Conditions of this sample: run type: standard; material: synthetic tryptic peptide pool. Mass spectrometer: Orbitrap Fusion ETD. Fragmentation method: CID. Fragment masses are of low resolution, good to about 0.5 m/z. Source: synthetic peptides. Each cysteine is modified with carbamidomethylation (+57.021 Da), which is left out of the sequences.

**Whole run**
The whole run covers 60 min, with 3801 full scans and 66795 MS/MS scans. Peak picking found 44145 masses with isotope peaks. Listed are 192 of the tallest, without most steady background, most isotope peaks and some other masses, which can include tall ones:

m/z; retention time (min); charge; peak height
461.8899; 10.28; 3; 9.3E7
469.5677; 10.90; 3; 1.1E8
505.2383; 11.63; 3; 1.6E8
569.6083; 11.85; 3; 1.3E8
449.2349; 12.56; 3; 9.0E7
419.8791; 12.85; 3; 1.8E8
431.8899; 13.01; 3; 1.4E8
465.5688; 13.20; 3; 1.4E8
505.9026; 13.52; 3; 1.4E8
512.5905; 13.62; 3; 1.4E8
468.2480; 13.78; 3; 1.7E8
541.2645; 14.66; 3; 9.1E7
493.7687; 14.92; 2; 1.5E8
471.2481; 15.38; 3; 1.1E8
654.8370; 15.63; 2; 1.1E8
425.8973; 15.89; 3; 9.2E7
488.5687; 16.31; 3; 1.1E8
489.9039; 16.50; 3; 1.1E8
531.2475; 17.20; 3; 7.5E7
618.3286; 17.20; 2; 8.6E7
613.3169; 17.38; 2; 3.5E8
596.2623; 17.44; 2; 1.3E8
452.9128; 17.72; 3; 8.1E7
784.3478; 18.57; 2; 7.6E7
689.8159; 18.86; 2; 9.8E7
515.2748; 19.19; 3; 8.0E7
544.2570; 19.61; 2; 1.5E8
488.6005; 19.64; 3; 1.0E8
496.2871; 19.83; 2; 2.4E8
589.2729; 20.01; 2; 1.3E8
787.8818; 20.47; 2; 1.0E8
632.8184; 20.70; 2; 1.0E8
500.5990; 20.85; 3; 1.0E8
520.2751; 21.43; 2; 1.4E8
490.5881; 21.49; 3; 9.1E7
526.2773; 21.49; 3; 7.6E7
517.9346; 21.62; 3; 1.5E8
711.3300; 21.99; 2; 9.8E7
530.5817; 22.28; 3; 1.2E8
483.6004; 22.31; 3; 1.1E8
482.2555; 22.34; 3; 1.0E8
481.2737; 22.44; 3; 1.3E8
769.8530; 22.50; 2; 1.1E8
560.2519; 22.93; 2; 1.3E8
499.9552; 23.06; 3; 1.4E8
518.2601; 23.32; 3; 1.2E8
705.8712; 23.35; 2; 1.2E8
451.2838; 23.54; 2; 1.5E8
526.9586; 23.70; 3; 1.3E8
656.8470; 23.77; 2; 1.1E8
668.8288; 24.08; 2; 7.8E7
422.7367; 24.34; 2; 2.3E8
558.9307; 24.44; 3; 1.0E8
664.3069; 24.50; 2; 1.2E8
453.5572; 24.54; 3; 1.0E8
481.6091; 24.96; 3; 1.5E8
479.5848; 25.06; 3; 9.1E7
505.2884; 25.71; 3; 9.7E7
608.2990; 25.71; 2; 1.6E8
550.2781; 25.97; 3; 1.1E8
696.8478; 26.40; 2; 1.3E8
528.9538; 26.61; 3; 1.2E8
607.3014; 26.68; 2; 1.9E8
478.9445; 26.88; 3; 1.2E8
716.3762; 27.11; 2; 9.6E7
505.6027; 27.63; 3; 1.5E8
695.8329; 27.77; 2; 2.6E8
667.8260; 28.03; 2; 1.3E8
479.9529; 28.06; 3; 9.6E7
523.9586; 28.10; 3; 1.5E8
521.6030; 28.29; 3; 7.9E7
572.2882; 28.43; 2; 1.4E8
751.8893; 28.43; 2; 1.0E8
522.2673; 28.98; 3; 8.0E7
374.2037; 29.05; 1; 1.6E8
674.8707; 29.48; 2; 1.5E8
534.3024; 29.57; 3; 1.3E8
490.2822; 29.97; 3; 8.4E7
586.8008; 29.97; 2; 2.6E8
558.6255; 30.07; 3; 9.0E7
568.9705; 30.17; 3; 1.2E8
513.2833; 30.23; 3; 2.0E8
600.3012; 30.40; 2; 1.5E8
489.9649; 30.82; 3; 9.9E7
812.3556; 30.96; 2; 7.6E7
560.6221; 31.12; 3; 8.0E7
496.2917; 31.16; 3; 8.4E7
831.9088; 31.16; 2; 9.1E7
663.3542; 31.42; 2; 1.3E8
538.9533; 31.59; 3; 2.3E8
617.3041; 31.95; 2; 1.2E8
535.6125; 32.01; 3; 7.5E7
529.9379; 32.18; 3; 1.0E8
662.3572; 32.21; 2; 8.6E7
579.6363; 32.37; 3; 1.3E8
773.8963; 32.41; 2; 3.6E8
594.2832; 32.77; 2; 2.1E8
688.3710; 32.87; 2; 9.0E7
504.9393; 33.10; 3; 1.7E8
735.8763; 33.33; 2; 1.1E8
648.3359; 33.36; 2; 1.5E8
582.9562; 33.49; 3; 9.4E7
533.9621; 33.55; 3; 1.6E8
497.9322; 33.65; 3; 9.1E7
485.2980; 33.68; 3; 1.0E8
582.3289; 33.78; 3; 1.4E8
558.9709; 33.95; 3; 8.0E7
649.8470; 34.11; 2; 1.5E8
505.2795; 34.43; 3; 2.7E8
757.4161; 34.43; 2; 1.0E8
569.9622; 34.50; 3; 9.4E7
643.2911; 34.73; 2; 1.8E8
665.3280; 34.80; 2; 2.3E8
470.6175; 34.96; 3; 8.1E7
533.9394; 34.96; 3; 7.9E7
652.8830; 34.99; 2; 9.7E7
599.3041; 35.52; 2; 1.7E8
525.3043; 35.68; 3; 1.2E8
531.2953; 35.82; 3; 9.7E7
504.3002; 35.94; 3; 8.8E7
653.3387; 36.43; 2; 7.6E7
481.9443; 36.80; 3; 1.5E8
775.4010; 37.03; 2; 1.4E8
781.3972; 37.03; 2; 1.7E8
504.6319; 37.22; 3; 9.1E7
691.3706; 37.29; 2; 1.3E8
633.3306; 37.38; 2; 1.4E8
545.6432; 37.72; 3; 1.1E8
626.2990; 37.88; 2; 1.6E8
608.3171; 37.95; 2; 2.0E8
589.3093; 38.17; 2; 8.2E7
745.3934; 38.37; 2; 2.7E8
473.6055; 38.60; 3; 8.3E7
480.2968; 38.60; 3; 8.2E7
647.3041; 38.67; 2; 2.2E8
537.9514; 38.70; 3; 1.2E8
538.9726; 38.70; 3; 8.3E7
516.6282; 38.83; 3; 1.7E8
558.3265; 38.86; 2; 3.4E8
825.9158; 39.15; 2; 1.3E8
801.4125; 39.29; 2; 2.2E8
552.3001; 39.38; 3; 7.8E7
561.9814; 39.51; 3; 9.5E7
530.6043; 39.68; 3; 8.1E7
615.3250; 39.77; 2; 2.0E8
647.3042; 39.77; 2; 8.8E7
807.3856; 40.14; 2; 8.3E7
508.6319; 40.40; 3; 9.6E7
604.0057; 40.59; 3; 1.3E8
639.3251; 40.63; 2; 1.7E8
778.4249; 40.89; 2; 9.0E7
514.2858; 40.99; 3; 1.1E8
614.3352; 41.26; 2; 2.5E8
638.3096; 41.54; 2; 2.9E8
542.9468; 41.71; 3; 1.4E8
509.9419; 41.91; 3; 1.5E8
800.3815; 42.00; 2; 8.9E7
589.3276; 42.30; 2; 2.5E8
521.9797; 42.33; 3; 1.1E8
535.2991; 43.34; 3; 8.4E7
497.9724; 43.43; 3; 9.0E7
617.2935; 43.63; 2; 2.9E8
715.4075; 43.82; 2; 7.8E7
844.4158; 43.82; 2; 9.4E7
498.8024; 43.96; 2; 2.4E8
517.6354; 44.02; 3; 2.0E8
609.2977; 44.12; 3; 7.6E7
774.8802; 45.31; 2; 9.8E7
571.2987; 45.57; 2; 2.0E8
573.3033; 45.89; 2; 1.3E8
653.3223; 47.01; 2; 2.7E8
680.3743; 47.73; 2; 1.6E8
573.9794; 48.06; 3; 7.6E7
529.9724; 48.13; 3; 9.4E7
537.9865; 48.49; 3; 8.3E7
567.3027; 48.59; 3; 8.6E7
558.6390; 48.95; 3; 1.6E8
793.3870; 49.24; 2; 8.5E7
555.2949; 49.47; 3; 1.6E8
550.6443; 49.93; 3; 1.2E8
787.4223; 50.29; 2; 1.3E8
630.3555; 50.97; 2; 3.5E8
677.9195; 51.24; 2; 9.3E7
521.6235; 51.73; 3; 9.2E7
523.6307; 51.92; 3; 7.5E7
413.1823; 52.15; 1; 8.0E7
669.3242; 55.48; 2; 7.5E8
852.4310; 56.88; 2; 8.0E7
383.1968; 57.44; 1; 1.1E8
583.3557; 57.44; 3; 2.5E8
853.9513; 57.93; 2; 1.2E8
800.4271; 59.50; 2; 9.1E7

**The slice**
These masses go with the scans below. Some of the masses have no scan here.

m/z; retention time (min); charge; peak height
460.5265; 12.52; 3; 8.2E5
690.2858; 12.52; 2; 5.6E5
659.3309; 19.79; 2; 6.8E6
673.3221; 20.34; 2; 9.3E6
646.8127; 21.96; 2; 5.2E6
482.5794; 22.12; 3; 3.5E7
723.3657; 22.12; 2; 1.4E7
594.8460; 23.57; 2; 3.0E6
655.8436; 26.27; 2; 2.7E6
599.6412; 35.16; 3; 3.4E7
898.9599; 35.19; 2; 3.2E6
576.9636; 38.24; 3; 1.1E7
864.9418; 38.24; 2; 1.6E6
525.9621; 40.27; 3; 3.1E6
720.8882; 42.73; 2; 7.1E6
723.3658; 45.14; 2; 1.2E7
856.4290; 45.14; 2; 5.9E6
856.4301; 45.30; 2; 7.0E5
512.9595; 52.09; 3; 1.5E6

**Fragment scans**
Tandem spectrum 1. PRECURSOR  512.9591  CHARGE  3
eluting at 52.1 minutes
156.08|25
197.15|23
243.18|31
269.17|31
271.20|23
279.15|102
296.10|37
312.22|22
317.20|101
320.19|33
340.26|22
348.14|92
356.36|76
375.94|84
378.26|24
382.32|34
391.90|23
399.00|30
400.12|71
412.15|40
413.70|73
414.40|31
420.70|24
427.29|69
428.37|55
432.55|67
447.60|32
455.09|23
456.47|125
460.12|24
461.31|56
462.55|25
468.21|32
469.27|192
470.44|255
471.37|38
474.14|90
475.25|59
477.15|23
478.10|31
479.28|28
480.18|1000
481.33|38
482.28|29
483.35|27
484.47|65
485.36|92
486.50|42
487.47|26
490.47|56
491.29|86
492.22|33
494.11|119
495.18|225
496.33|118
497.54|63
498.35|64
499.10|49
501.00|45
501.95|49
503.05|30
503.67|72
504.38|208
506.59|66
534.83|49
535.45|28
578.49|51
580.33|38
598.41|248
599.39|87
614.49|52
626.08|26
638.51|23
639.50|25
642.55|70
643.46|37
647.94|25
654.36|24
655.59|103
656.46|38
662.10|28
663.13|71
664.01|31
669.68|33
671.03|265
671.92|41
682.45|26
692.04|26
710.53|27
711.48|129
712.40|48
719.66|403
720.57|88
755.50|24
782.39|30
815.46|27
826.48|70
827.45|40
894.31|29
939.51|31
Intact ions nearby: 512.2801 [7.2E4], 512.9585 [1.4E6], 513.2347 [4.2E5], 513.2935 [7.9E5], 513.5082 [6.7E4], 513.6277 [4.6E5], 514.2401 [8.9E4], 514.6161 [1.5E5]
Marked peaks: y(1) +H at 156.08; y(2) +L at 269.17; y(3) +I at 382.32; y(4) +S at 469.27; y(5) +E at 598.41; y(6) +L at 711.48; y(11)(2+) at 671.03; y(12)(2+) +P at 719.66; y(12)(3+) at 480.18; b(2) +VP at 197.15; b(6) at 755.50; b(7) +A at 826.48; b(8) +L at 939.51; b(8)(2+) at 470.44; y(5) iso1 at 599.39; y(6) iso1 at 712.40; b(7) iso1 at 827.45
Assignment: VPIKWMALESILH (0.99)

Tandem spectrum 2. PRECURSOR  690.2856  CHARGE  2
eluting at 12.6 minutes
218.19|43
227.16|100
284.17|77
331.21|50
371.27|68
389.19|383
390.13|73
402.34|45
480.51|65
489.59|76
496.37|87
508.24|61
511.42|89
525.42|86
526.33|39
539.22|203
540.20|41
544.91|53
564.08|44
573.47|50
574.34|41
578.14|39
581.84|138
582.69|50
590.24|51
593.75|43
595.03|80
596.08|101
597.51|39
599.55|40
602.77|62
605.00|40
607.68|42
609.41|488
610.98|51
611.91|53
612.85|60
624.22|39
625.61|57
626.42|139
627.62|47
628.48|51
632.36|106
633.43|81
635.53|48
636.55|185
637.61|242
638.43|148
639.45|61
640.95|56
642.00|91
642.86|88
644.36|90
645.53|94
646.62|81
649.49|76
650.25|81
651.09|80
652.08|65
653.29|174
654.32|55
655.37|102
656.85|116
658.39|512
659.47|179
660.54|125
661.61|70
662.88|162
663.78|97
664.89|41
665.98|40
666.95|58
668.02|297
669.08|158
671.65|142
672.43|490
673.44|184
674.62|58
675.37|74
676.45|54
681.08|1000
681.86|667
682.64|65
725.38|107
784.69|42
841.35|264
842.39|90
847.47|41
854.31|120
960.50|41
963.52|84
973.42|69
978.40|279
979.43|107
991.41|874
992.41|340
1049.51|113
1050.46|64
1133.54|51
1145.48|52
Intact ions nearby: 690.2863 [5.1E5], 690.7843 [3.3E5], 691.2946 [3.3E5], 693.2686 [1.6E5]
Marked peaks: y(4) at 389.19; y(6) +EH at 655.37; y(8) +GE at 841.35; y(9) +H at 978.40; y(10) +A at 1049.51; y(10)(2+) at 525.42; y(11)(2+) +L at 581.84; b(2) +GC at 218.19; b(3) +L at 331.21; b(5) +AH at 539.22; b(7) +GE at 725.38; b(8) +E at 854.31; b(9) +H at 991.41; b(9)(2+) at 496.37; b(11)(2+) +PE at 609.41; y(5)-H2O at 508.24; b(9)-H2O at 973.42; parent-H2O(2+) at 681.08; y(4) iso1 at 390.13; b(5) iso1 at 540.20; y(8) iso1 at 842.39; y(9) iso1 at 979.43; b(9) iso1 at 992.41; y(10) iso1 at 1050.46
Assignment: GCLAHGEEHPEGS (0.99)

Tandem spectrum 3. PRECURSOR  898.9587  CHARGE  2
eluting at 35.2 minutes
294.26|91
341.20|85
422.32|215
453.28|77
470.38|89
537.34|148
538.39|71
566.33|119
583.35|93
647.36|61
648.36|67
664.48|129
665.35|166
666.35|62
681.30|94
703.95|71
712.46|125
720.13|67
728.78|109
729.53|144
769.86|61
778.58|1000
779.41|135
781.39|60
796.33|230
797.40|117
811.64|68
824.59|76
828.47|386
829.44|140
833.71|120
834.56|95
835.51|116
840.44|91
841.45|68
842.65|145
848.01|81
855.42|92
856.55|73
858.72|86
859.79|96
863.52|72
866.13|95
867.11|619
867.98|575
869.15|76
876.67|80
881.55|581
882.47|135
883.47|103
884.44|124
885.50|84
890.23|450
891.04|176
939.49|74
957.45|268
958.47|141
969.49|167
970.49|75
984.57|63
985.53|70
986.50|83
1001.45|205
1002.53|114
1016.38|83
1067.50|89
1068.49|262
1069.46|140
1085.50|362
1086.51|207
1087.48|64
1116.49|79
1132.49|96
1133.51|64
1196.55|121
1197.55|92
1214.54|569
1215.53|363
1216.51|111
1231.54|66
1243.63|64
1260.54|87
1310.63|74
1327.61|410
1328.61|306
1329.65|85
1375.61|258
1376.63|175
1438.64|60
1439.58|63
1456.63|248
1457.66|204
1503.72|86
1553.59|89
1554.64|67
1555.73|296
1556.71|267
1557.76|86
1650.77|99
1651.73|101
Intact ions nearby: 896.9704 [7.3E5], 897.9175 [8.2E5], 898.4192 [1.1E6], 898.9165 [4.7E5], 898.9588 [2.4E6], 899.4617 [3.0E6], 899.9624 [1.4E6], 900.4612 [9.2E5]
Marked peaks: y(2) +FK at 294.26; y(3) +K at 422.32; y(4) +D at 537.34; y(5) +Q at 665.35; y(6) +Y at 828.47; y(7) +E at 957.45; y(8) +Q at 1085.50; y(9) +E at 1214.54; y(10) +L at 1327.61; y(10)(2+) at 664.48; y(11) +E at 1456.63; y(11)(2+) at 728.78; y(12) +V at 1555.73; y(12)(2+) at 778.58; y(13)(2+) +Q at 842.65; b(3) +LQV at 341.20; b(5) +EL at 583.35; b(6) +E at 712.46; b(7) +Q at 840.44; b(8) +E at 969.49; b(9) +Y at 1132.49; b(10) +Q at 1260.54; b(11) +D at 1375.61; b(12) +K at 1503.72; b(13) +F at 1650.77; y(5)-H2O at 647.36; y(5)-NH3 at 648.36; y(7)-H2O at 939.49; y(8)-H2O at 1067.50; y(8)-NH3 at 1068.49; y(9)-H2O at 1196.55; y(10)-NH3 at 1310.63; y(11)-H2O at 1438.64; y(11)-NH3 at 1439.58; b(4)-NH3 at 453.28; b(5)-NH3 at 566.33; b(10)-NH3 at 1243.63; b(4) or y(7)-H2O(2+) at 470.38; parent-H2O(2+) at 890.23; y(4) iso1 at 538.39; y(5) iso1 at 666.35; y(6) iso1 at 829.44; y(7) iso1 at 958.47; b(8) iso1 at 970.49; y(8)-NH3 iso1 at 1069.46; y(8) iso1 at 1086.51; b(9) iso1 at 1133.51; y(9) iso1 at 1215.53; y(10) iso1 at 1328.61; b(11) iso1 at 1376.63; y(11) iso1 at 1457.66; y(12) iso1 at 1556.71; b(13) iso1 at 1651.73
Assignment: LQVELEQEYQDKFK (0.99)

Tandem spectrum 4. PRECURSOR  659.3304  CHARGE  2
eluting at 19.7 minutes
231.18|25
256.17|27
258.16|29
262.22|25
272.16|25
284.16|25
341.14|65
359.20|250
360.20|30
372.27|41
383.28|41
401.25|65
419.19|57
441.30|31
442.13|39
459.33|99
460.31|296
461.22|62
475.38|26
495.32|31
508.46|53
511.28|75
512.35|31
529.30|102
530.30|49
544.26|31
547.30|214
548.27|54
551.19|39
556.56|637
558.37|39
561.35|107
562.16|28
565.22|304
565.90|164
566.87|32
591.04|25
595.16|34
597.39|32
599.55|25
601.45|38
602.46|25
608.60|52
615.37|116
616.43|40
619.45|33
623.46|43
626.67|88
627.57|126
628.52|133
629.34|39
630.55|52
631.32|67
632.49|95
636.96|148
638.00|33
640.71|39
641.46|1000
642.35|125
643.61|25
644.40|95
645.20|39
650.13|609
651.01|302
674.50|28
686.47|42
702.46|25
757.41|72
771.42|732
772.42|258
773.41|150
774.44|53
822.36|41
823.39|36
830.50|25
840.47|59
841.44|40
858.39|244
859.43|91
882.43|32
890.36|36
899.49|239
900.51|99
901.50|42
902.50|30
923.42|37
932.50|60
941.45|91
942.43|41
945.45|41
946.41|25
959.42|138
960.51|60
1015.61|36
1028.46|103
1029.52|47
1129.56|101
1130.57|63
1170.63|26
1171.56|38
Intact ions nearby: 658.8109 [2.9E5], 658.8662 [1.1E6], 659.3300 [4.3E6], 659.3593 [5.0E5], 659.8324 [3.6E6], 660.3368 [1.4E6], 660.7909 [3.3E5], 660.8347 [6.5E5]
Marked peaks: y(3) +PDK at 359.20; y(4) +T at 460.31; y(5) +T at 561.35; y(7) +PL at 771.42; y(8) +Q at 899.49; y(9) +E at 1028.46; y(10) +T at 1129.56; y(10)(2+) at 565.22; b(4) at 419.19; b(5) +Q at 547.30; b(6) +P at 644.40; b(7) +L at 757.41; b(8) +T at 858.39; b(9) +T at 959.42; b(11) +PD at 1171.56; y(3)-H2O at 341.14; y(5)-NH3 at 544.26; y(8)-NH3 at 882.43; y(10)-H2O(2+) at 556.56; b(3)-H2O at 272.16; b(4)-H2O at 401.25; b(5)-H2O at 529.30; b(8)-H2O at 840.47; b(9)-H2O at 941.45; parent-H2O(2+) at 650.13; y(3) iso1 at 360.20; y(4) iso1 at 461.22; b(5) iso1 at 548.27; y(5) iso1 at 562.16; b(6) iso1 at 645.20; y(7) iso1 at 772.42; b(8) iso1 at 859.43; y(8) iso1 at 900.51; b(9) iso1 at 960.51; y(9) iso1 at 1029.52; y(10) iso1 at 1130.57
Assignment: TSTEQPLTTPDK (0.99)

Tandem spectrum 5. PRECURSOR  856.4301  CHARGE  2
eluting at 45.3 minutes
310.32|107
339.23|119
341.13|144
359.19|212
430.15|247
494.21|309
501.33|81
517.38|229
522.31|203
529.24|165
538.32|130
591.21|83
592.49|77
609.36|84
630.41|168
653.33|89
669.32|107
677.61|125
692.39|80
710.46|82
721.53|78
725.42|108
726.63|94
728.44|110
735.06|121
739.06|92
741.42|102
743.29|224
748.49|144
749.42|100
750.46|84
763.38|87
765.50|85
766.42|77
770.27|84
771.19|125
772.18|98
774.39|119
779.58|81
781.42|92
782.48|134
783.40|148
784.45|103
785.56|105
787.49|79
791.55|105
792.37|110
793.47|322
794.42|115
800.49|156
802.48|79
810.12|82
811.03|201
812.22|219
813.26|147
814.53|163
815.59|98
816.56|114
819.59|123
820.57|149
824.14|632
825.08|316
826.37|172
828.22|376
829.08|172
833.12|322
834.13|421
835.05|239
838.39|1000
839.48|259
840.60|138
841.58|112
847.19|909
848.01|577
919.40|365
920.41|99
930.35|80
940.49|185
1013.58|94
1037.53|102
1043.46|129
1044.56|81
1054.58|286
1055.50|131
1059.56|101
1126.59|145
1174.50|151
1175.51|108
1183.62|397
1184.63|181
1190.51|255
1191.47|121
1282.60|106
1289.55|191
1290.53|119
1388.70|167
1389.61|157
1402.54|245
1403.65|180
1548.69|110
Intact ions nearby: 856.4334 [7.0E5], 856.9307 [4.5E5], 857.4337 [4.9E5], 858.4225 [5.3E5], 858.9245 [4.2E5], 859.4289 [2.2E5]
Marked peaks: y(4) at 517.38; y(5) +I at 630.41; y(6) +Y at 793.47; y(7) +F at 940.49; y(8) +N at 1054.58; y(9) +E at 1183.62; y(9)(2+) at 592.49; y(10) +V at 1282.60; y(11)(2+) +A at 677.61; b(3) +[Gln->pyro-Glu]-QSC at 359.19; b(4) +A at 430.15; b(5) +V at 529.24; b(8) +ENF at 919.40; b(3)-H2O at 341.13; b(13)-NH3 at 1548.69; parent-H2O(2+) at 847.19; y(6) iso1 at 794.42; b(8) iso1 at 920.41; y(8) iso1 at 1055.50; y(9) iso1 at 1184.63
Assignment: [Gln->pyro-Glu]-QSCAVENFYILTRK (0.99)

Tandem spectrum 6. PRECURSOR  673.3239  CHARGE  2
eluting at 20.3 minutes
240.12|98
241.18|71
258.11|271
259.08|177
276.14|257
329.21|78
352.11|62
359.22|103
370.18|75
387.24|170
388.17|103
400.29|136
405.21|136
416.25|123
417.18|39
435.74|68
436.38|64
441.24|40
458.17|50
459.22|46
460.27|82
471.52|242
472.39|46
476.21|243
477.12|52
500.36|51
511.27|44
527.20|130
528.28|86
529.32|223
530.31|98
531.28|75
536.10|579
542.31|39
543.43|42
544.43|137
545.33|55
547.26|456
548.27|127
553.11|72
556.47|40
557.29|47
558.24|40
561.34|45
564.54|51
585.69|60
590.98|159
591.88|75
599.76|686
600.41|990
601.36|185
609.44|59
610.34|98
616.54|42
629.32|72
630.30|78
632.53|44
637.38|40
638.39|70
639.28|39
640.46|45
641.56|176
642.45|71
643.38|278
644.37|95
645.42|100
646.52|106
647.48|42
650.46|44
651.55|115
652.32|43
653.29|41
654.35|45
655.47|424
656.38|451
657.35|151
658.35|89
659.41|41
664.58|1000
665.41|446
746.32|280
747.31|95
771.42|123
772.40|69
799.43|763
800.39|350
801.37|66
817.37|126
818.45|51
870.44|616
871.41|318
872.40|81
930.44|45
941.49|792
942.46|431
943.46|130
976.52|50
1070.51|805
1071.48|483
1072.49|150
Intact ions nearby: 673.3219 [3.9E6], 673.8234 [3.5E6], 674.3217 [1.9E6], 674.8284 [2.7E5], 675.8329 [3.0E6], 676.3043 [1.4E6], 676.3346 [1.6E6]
Marked peaks: y(2) +QE at 276.14; y(3) +E at 405.21; y(4) +A at 476.21; y(5) +A at 547.26; y(7) +AQ at 746.32; y(8) +A at 817.37; y(9) +L at 930.44; b(4) at 416.25; b(5) +L at 529.32; b(6) +A at 600.41; b(8) +AQ at 799.43; b(9) +A at 870.44; b(10) +A at 941.49; b(11) +E at 1070.51; y(2)-H2O at 258.11; y(4)-H2O at 458.17; b(5)-H2O at 511.27; b(7)-NH3 at 654.35; a(7) at 643.38; a(8) at 771.42; parent-H2O(2+) at 664.58; b(4) iso1 at 417.18; y(4) iso1 at 477.12; b(5) iso1 at 530.31; y(5) iso1 at 548.27; b(6) iso1 at 601.36; y(7) iso1 at 747.31; b(8) iso1 at 800.39; y(8) iso1 at 818.45; b(9) iso1 at 871.41; b(10) iso1 at 942.46; b(11) iso1 at 1071.48
Assignment: RSGDLAAQAAEQE (0.99)

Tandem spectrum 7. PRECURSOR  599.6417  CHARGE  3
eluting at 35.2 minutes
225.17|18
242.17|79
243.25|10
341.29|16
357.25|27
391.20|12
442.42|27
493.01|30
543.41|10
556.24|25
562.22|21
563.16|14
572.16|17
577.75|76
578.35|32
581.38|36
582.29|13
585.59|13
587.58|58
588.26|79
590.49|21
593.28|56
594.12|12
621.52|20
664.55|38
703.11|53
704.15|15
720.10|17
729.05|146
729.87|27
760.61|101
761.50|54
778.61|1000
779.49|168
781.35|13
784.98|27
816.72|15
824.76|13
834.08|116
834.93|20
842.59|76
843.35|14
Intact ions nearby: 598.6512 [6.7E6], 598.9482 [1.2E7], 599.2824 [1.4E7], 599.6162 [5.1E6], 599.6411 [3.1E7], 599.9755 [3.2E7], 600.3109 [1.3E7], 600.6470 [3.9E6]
The same neutral mass as scan 3, at another charge and at about the same time. The peaks in common include that scan's y(10)(2+), y(11)(2+), y(12)(2+) and y(13)(2+).
Marked peaks: y(10)(2+) at 664.55; y(11)(2+) +E at 729.05; y(12)(2+) +V at 778.61; y(13)(2+) +Q at 842.59; b(2) +LQ at 242.17
Assignment: LQVELEQEYQDKFK (0.90)

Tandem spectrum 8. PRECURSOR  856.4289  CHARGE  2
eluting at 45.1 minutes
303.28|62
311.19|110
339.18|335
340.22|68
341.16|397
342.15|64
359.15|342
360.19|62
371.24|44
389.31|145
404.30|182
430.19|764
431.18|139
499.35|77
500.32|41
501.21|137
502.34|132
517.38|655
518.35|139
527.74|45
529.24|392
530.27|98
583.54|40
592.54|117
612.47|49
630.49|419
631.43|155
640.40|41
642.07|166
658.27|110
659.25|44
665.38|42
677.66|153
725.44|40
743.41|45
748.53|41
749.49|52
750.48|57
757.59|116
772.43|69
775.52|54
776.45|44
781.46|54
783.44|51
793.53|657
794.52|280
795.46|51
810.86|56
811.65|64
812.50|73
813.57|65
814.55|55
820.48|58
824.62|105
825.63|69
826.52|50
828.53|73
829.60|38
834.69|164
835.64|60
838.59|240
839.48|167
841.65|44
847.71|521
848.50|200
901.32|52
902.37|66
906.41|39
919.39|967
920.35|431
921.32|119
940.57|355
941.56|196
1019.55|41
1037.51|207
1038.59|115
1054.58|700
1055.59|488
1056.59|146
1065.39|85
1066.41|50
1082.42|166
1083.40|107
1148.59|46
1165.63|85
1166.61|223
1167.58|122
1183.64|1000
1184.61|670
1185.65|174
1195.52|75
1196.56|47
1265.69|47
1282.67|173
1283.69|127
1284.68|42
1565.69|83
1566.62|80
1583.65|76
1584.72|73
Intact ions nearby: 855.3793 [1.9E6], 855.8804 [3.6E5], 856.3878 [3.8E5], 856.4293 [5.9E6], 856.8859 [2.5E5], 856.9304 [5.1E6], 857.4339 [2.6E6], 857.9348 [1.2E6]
Same precursor as scan 5 and at about the same time. The peaks in common include scan 5's y(5), y(6), y(7), y(8), y(9), y(9)(2+), y(10) and y(11)(2+).
Marked peaks: y(2) +RK at 303.28; y(3) +T at 404.30; y(4) +L at 517.38; y(5) +I at 630.49; y(6) +Y at 793.53; y(7) +F at 940.57; y(8) +N at 1054.58; y(9) +E at 1183.64; y(9)(2+) at 592.54; y(10) +V at 1282.67; y(10)(2+) at 642.07; y(11)(2+) +A at 677.66; y(12)(2+) +C at 757.59; b(3) +[Gln->pyro-Glu]-QSC at 359.15; b(4) +A at 430.19; b(5) +V at 529.24; b(6) +E at 658.27; b(7) +N at 772.43; b(8) +F at 919.39; b(9) +Y at 1082.42; b(10) +I at 1195.52; b(13) +LTR at 1565.69; y(4)-H2O at 499.35; y(5)-H2O at 612.47; y(6)-H2O at 775.52; y(9)-H2O at 1165.63; y(9)-NH3 at 1166.61; y(10)-NH3 at 1265.69; b(3)-H2O at 341.16; b(6)-H2O at 640.40; b(8)-H2O at 901.32; b(8)-NH3 at 902.37; b(9)-NH3 at 1065.39; a(5) at 501.21; parent-H2O(2+) at 847.71; b(3) iso1 at 360.19; b(4) iso1 at 431.18; y(4) iso1 at 518.35; b(5) iso1 at 530.27; y(5) iso1 at 631.43; b(6) iso1 at 659.25; y(6) iso1 at 794.52; b(8) iso1 at 920.35; y(7) iso1 at 941.56; y(8) iso1 at 1055.59; b(9)-NH3 iso1 at 1066.41; b(9) iso1 at 1083.40; y(9)-NH3 iso1 at 1167.58; y(9) iso1 at 1184.61; b(10) iso1 at 1196.56; y(10) iso1 at 1283.69; b(13) iso1 at 1566.62
Assignment: [Gln->pyro-Glu]-QSCAVENFYILTRK (0.99)

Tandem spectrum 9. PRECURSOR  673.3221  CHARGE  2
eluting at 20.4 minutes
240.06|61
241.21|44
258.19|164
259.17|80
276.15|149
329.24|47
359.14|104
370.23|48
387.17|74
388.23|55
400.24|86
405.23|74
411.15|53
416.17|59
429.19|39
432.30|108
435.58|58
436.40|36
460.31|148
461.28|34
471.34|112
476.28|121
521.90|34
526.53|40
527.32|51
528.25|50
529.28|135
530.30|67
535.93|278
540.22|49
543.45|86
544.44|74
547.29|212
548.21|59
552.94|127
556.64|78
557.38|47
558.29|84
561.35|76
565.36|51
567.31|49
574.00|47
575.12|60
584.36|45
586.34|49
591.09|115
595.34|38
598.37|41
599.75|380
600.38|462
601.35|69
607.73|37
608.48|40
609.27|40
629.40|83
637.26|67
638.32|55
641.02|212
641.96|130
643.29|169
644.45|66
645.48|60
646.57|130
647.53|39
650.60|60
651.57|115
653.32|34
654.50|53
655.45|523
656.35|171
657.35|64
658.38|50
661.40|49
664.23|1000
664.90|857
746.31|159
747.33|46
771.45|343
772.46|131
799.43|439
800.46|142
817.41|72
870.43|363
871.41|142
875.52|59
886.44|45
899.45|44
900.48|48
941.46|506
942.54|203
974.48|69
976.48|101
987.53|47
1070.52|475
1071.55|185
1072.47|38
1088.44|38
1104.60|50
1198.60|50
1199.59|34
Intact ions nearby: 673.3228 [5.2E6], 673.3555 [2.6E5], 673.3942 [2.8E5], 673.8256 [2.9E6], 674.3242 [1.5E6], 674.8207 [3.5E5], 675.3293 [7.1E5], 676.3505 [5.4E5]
Same precursor as scan 6 and at about the same time. The peaks in common include scan 6's b(10), b(11), y(2), y(3), y(4), y(5), y(7) and y(8).
Marked peaks: y(2) +QE at 276.15; y(3) +E at 405.23; y(4) +A at 476.28; y(5) +A at 547.29; y(7) +AQ at 746.31; y(8) +A at 817.41; b(4) at 416.17; b(5) +L at 529.28; b(6) +A at 600.38; b(8) +AQ at 799.43; b(9) +A at 870.43; b(10) +A at 941.46; b(10)(2+) at 471.34; b(11) +E at 1070.52; b(11)(2+) at 535.93; b(12) +Q at 1198.60; b(12)(2+) at 599.75; y(2)-H2O at 258.19; y(3)-H2O at 387.17; b(7)-H2O at 653.32; parent-H2O(2+) at 664.23; y(5) iso1 at 548.21; b(6) iso1 at 601.35; y(7) iso1 at 747.33; b(8) iso1 at 800.46; b(9) iso1 at 871.41; b(10) iso1 at 942.54; b(11) iso1 at 1071.55; b(12) iso1 at 1199.59
Assignment: RSGDLAAQAAEQE (0.99)

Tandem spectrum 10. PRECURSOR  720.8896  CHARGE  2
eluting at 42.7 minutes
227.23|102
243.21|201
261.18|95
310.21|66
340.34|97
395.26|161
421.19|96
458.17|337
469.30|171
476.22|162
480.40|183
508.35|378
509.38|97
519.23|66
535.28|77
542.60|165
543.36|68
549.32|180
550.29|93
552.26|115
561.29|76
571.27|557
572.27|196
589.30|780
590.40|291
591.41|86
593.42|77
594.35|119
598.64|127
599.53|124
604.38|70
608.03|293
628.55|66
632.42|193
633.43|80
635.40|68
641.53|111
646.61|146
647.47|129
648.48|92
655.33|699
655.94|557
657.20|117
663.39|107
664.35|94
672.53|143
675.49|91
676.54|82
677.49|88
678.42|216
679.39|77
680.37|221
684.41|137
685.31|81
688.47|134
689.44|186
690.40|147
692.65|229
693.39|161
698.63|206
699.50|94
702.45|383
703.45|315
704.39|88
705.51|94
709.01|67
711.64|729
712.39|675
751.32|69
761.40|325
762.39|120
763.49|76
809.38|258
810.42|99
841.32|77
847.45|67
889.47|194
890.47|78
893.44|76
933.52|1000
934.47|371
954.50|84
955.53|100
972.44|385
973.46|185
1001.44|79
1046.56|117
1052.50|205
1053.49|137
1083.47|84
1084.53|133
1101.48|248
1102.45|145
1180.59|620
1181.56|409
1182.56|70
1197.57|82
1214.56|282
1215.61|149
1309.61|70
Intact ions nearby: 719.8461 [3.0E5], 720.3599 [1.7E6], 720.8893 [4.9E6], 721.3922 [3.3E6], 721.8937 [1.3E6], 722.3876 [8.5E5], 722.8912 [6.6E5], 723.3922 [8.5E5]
Marked peaks: y(2) +EL at 261.18; y(4) +YQ at 552.26; y(5) +K at 680.37; y(6) +E at 809.38; y(7) +Y at 972.44; y(8) +E at 1101.48; y(9) +L at 1214.56; b(2) +LL at 227.23; b(3) +L at 340.34; b(4) +E at 469.30; b(5) +Y at 632.42; b(6) +E at 761.40; b(7) +K at 889.47; b(8) +Y at 1052.50; b(9) +Q at 1180.59; y(4)-NH3 at 535.28; y(8)-H2O at 1083.47; y(9)-NH3 at 1197.57; a(5) at 604.38; b(10)(2+) or y(10)-H2O(2+) at 655.33; parent-H2O(2+) at 711.64; b(5) iso1 at 633.43; b(6) iso1 at 762.39; y(6) iso1 at 810.42; b(7) iso1 at 890.47; y(7) iso1 at 973.46; b(8) iso1 at 1053.49; y(8) iso1 at 1102.45; b(9) iso1 at 1181.56; y(9) iso1 at 1215.61
Assignment: LLLEYEKYQEL (0.90)

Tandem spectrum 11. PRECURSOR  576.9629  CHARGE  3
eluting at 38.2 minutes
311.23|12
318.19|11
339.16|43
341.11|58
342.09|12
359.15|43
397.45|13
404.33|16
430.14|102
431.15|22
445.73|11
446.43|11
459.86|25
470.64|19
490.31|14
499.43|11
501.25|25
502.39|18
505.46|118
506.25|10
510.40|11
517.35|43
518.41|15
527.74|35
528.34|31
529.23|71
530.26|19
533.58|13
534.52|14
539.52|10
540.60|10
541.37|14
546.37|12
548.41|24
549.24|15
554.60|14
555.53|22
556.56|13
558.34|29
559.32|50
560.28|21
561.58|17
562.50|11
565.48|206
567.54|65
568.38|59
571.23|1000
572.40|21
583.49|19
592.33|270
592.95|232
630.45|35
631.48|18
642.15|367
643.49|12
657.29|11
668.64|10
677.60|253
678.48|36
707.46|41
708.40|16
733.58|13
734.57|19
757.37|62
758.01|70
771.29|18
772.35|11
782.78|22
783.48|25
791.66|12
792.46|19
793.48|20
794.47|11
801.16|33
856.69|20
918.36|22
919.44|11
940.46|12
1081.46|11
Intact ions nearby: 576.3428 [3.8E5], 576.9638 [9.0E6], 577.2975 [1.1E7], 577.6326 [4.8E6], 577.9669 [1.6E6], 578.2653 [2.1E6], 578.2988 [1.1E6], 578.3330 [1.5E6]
Against scan 5, this peptide measures about 17.02 Da heavier. The peaks in common include scan 5's y(4), y(5), y(6), y(9)(2+) and y(11)(2+).
Marked peaks: y(4) at 517.35; y(5) +I at 630.45; y(6) +Y at 793.48; y(8)(2+) +NF at 527.74; y(9)(2+) +E at 592.33; y(10)(2+) +V at 642.15; y(11)(2+) +A at 677.60; y(12)(2+) +C at 757.37; y(12)(3+) at 505.46; y(13)(2+) +S at 801.16; b(3)-NH3 at 359.15; b(4)-NH3 at 430.14; b(5)-NH3 at 529.23; b(8)-H2O at 918.36; parent-H2O(3+) at 571.23; b(4)-NH3 iso1 at 431.15; y(4) iso1 at 518.41; b(5)-NH3 iso1 at 530.26; y(5) iso1 at 631.48; y(6) iso1 at 794.47; b(8)-H2O iso1 at 919.44
Assignment: QSCAVENFYILTRK (0.99)

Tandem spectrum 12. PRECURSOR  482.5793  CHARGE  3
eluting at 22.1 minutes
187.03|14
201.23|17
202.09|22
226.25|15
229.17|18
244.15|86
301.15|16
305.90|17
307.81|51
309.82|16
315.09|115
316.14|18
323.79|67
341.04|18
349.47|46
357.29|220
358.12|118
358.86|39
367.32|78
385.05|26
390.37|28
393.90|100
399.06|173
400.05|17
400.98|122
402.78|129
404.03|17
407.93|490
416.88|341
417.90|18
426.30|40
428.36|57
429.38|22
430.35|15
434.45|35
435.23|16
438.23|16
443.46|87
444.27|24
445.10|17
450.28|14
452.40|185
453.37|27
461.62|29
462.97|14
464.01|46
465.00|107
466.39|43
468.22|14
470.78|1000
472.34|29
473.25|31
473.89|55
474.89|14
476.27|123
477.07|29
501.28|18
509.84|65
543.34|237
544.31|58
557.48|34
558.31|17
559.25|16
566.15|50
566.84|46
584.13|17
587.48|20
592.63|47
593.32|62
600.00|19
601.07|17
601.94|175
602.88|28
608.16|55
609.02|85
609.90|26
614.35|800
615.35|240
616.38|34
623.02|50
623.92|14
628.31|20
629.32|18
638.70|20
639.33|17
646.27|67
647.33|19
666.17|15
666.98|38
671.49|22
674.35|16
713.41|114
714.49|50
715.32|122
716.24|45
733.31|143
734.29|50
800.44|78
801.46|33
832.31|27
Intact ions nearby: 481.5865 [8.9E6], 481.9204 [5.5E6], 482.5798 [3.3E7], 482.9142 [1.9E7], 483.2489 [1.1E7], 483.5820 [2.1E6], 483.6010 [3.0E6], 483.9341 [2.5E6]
Marked peaks: y(2) +PK at 244.15; y(3) +A at 315.09; y(4) +L at 428.36; y(5) +D at 543.34; y(6) +A at 614.35; y(7) +V at 713.41; y(7)(2+) at 357.29; y(8) +S at 800.44; y(8)(2+) at 400.98; y(12)(2+) at 623.02; b(2) +NS at 202.09; b(6) at 646.27; b(7) +S at 733.31; b(8) +V at 832.31; b(8)(2+) at 416.88; b(9)(2+) +A at 452.40; b(10)(2+) +D at 509.84; b(12)(2+) +LA at 601.94; b(7)-H2O at 715.32; b(8)-H2O(2+) at 407.93; y(4) iso1 at 429.38; y(5) iso1 at 544.31; y(6) iso1 at 615.35; b(6) iso1 at 647.33; y(7) iso1 at 714.49; b(7) iso1 at 734.29; y(8) iso1 at 801.46
Assignment: NSKNDSSVADLAPK (0.99)

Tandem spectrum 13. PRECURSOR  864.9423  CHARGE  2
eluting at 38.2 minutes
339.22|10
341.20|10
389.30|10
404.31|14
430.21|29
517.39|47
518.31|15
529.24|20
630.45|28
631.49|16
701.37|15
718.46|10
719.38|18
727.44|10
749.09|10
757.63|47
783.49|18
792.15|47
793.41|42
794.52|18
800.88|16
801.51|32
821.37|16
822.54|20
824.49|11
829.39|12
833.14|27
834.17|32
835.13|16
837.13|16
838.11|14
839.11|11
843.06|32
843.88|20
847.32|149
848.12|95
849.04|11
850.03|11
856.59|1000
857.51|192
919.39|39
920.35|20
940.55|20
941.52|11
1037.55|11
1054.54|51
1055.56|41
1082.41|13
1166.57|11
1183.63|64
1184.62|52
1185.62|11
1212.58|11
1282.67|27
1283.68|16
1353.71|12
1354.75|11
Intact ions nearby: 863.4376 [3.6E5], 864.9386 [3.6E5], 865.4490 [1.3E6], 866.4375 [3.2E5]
The same neutral mass as scan 11, at another charge and at about the same time. Shared peaks include scan 11's y(4), y(5), y(6) and y(12)(2+).
Marked peaks: y(4) at 517.39; y(5) +I at 630.45; y(6) +Y at 793.41; y(7) +F at 940.55; y(8) +N at 1054.54; y(9) +E at 1183.63; y(10) +V at 1282.67; y(12)(2+) +CA at 757.63; b(4)-NH3 at 430.21; b(8)-NH3 at 919.39; y(4) iso1 at 518.31; y(6) iso1 at 794.52; b(8)-NH3 iso1 at 920.35; y(7) iso1 at 941.52; y(8) iso1 at 1055.56; y(10) iso1 at 1283.68
Assignment: QSCAVENFYILTRK (0.99)

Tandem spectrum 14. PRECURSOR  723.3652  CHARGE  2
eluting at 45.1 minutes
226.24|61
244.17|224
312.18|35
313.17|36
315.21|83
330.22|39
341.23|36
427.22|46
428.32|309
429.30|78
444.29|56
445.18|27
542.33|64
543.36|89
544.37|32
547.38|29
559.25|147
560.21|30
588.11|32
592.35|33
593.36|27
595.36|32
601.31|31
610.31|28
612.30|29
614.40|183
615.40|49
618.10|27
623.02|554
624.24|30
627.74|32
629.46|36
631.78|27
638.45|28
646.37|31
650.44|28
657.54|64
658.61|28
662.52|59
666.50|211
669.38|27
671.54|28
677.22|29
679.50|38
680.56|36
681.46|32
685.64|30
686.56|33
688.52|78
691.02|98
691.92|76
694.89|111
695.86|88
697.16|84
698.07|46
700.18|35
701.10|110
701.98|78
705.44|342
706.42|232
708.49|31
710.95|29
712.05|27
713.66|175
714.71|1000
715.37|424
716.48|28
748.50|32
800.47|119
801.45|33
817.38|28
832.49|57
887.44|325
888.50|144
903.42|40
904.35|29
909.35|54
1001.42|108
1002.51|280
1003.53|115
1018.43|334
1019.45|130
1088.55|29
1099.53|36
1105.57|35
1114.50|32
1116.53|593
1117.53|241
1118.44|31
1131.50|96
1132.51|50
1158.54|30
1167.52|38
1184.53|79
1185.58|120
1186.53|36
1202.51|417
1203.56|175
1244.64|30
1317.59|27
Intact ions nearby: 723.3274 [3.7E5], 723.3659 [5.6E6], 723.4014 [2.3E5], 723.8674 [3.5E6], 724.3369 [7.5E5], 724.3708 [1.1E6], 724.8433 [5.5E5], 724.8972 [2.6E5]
Same neutral mass as scan 12, at another charge, but 23 min later. Recurring here: that scan's b(8), y(2), y(3), y(4), y(5), y(6), y(8) and y(12)(2+).
Marked peaks: y(2) +PK at 244.17; y(3) +A at 315.21; y(4) +L at 428.32; y(5) +D at 543.36; y(6) +A at 614.40; y(8) +SV at 800.47; y(9) +S at 887.44; y(10) +D at 1002.51; y(11) +N at 1116.53; y(12) +K at 1244.64; y(12)(2+) at 623.02; y(13)(2+) +S at 666.50; b(3) +NSK at 330.22; b(5) +ND at 559.25; b(6) +S at 646.37; b(8) +SV at 832.49; b(9) +A at 903.42; b(10) +D at 1018.43; b(11) +L at 1131.50; b(12) +A at 1202.51; y(2)-H2O at 226.24; y(11)-NH3 at 1099.53; b(3)-H2O at 312.18; b(3)-NH3 at 313.17; b(4)-NH3 at 427.22; b(10)-NH3 at 1001.42; b(11)-NH3 at 1114.50; b(12)-H2O at 1184.53; b(12)-NH3 at 1185.58; parent-H2O(2+) at 714.71; y(4) iso1 at 429.30; y(5) iso1 at 544.37; b(5) iso1 at 560.21; y(6) iso1 at 615.40; y(8) iso1 at 801.45; y(9) iso1 at 888.50; b(9) iso1 at 904.35; y(10) iso1 at 1003.53; b(10) iso1 at 1019.45; y(11) iso1 at 1117.53; b(11) iso1 at 1132.51; b(12)-NH3 iso1 at 1186.53; b(12) iso1 at 1203.56
Assignment: NSKNDSSVADLAPK (0.99)

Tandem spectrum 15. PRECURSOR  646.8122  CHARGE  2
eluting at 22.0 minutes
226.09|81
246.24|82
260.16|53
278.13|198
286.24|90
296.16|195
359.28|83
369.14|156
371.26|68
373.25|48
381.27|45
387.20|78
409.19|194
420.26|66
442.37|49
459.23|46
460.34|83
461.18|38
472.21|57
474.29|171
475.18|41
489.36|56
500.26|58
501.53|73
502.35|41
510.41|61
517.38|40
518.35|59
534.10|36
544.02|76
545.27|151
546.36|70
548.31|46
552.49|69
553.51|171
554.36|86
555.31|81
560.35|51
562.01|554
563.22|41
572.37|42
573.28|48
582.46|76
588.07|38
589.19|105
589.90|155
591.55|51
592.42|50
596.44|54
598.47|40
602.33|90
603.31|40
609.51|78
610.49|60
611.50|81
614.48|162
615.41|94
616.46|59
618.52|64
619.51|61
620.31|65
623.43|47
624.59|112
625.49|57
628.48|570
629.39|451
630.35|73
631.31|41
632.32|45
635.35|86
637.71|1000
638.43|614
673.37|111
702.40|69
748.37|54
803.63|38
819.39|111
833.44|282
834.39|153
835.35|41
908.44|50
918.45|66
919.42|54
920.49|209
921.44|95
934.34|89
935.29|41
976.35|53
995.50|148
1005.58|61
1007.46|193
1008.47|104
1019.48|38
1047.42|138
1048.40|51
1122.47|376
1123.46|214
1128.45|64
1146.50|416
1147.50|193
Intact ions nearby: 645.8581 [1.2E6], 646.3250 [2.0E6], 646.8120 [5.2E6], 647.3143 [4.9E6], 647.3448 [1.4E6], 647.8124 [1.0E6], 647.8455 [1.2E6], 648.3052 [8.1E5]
Marked peaks: y(2) +VK at 246.24; y(3) +L at 359.28; y(4) +D at 474.29; y(5) +A at 545.27; y(6) +Q at 673.37; y(7) +C at 833.44; y(8) +S at 920.49; y(9) +S at 1007.46; y(10) +D at 1122.47; y(10)(2+) at 562.01; y(11)(2+) +V at 611.50; b(3) +AVD at 286.24; b(4) +S at 373.25; b(5) +S at 460.34; b(6) +C at 620.31; b(7) +Q at 748.37; b(8) +A at 819.39; b(9) +D at 934.34; b(10) +L at 1047.42; b(11) +V at 1146.50; b(11)-H2O at 1128.45; a(10) at 1019.48; y(11)-H2O(2+) or b(6)-H2O at 602.33; parent-H2O(2+) at 637.71; y(4) iso1 at 475.18; y(5) iso1 at 546.36; y(7) iso1 at 834.39; y(8) iso1 at 921.44; b(9) iso1 at 935.29; y(9) iso1 at 1008.47; b(10) iso1 at 1048.40; y(10) iso1 at 1123.46; b(11) iso1 at 1147.50
Assignment: AVDSSCQADLVK (0.99)

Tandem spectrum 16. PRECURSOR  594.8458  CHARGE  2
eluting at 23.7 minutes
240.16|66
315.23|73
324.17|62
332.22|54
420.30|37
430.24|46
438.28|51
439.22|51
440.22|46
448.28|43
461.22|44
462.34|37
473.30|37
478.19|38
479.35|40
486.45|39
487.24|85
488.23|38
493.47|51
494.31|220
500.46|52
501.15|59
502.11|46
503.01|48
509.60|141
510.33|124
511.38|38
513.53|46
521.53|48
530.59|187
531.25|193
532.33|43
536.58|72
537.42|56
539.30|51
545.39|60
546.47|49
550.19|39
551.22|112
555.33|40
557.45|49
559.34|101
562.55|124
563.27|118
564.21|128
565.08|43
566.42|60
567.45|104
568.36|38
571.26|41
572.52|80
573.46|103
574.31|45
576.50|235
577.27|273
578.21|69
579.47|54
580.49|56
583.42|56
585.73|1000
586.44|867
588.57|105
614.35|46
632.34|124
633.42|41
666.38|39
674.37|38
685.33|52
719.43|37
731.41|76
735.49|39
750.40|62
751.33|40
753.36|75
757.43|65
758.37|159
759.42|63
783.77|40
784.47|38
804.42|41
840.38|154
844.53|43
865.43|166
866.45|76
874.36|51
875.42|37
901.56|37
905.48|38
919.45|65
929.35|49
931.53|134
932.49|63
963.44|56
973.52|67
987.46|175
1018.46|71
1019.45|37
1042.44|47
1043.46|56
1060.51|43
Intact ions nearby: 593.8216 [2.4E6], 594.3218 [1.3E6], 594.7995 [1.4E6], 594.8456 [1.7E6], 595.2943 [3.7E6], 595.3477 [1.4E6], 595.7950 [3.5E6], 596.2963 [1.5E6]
Marked peaks: none
Assignment: no peptide assigned

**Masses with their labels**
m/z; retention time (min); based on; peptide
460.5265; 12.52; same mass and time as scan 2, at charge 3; GCLAHGEEHPEGS
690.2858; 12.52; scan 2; GCLAHGEEHPEGS
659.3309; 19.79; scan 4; TSTEQPLTTPDK
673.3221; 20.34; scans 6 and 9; RSGDLAAQAAEQE
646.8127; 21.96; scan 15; AVDSSCQADLVK
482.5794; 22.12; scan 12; NSKNDSSVADLAPK
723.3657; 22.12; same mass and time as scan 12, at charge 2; NSKNDSSVADLAPK
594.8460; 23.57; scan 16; unlabelled
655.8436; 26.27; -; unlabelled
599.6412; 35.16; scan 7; LQVELEQEYQDKFK
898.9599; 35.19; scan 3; LQVELEQEYQDKFK
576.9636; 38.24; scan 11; QSCAVENFYILTRK
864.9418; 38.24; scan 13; QSCAVENFYILTRK
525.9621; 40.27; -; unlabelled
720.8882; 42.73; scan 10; LLLEYEKYQEL
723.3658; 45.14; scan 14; NSKNDSSVADLAPK
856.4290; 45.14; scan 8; [Gln->pyro-Glu]-QSCAVENFYILTRK
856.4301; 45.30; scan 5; [Gln->pyro-Glu]-QSCAVENFYILTRK
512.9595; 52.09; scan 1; VPIKWMALESILH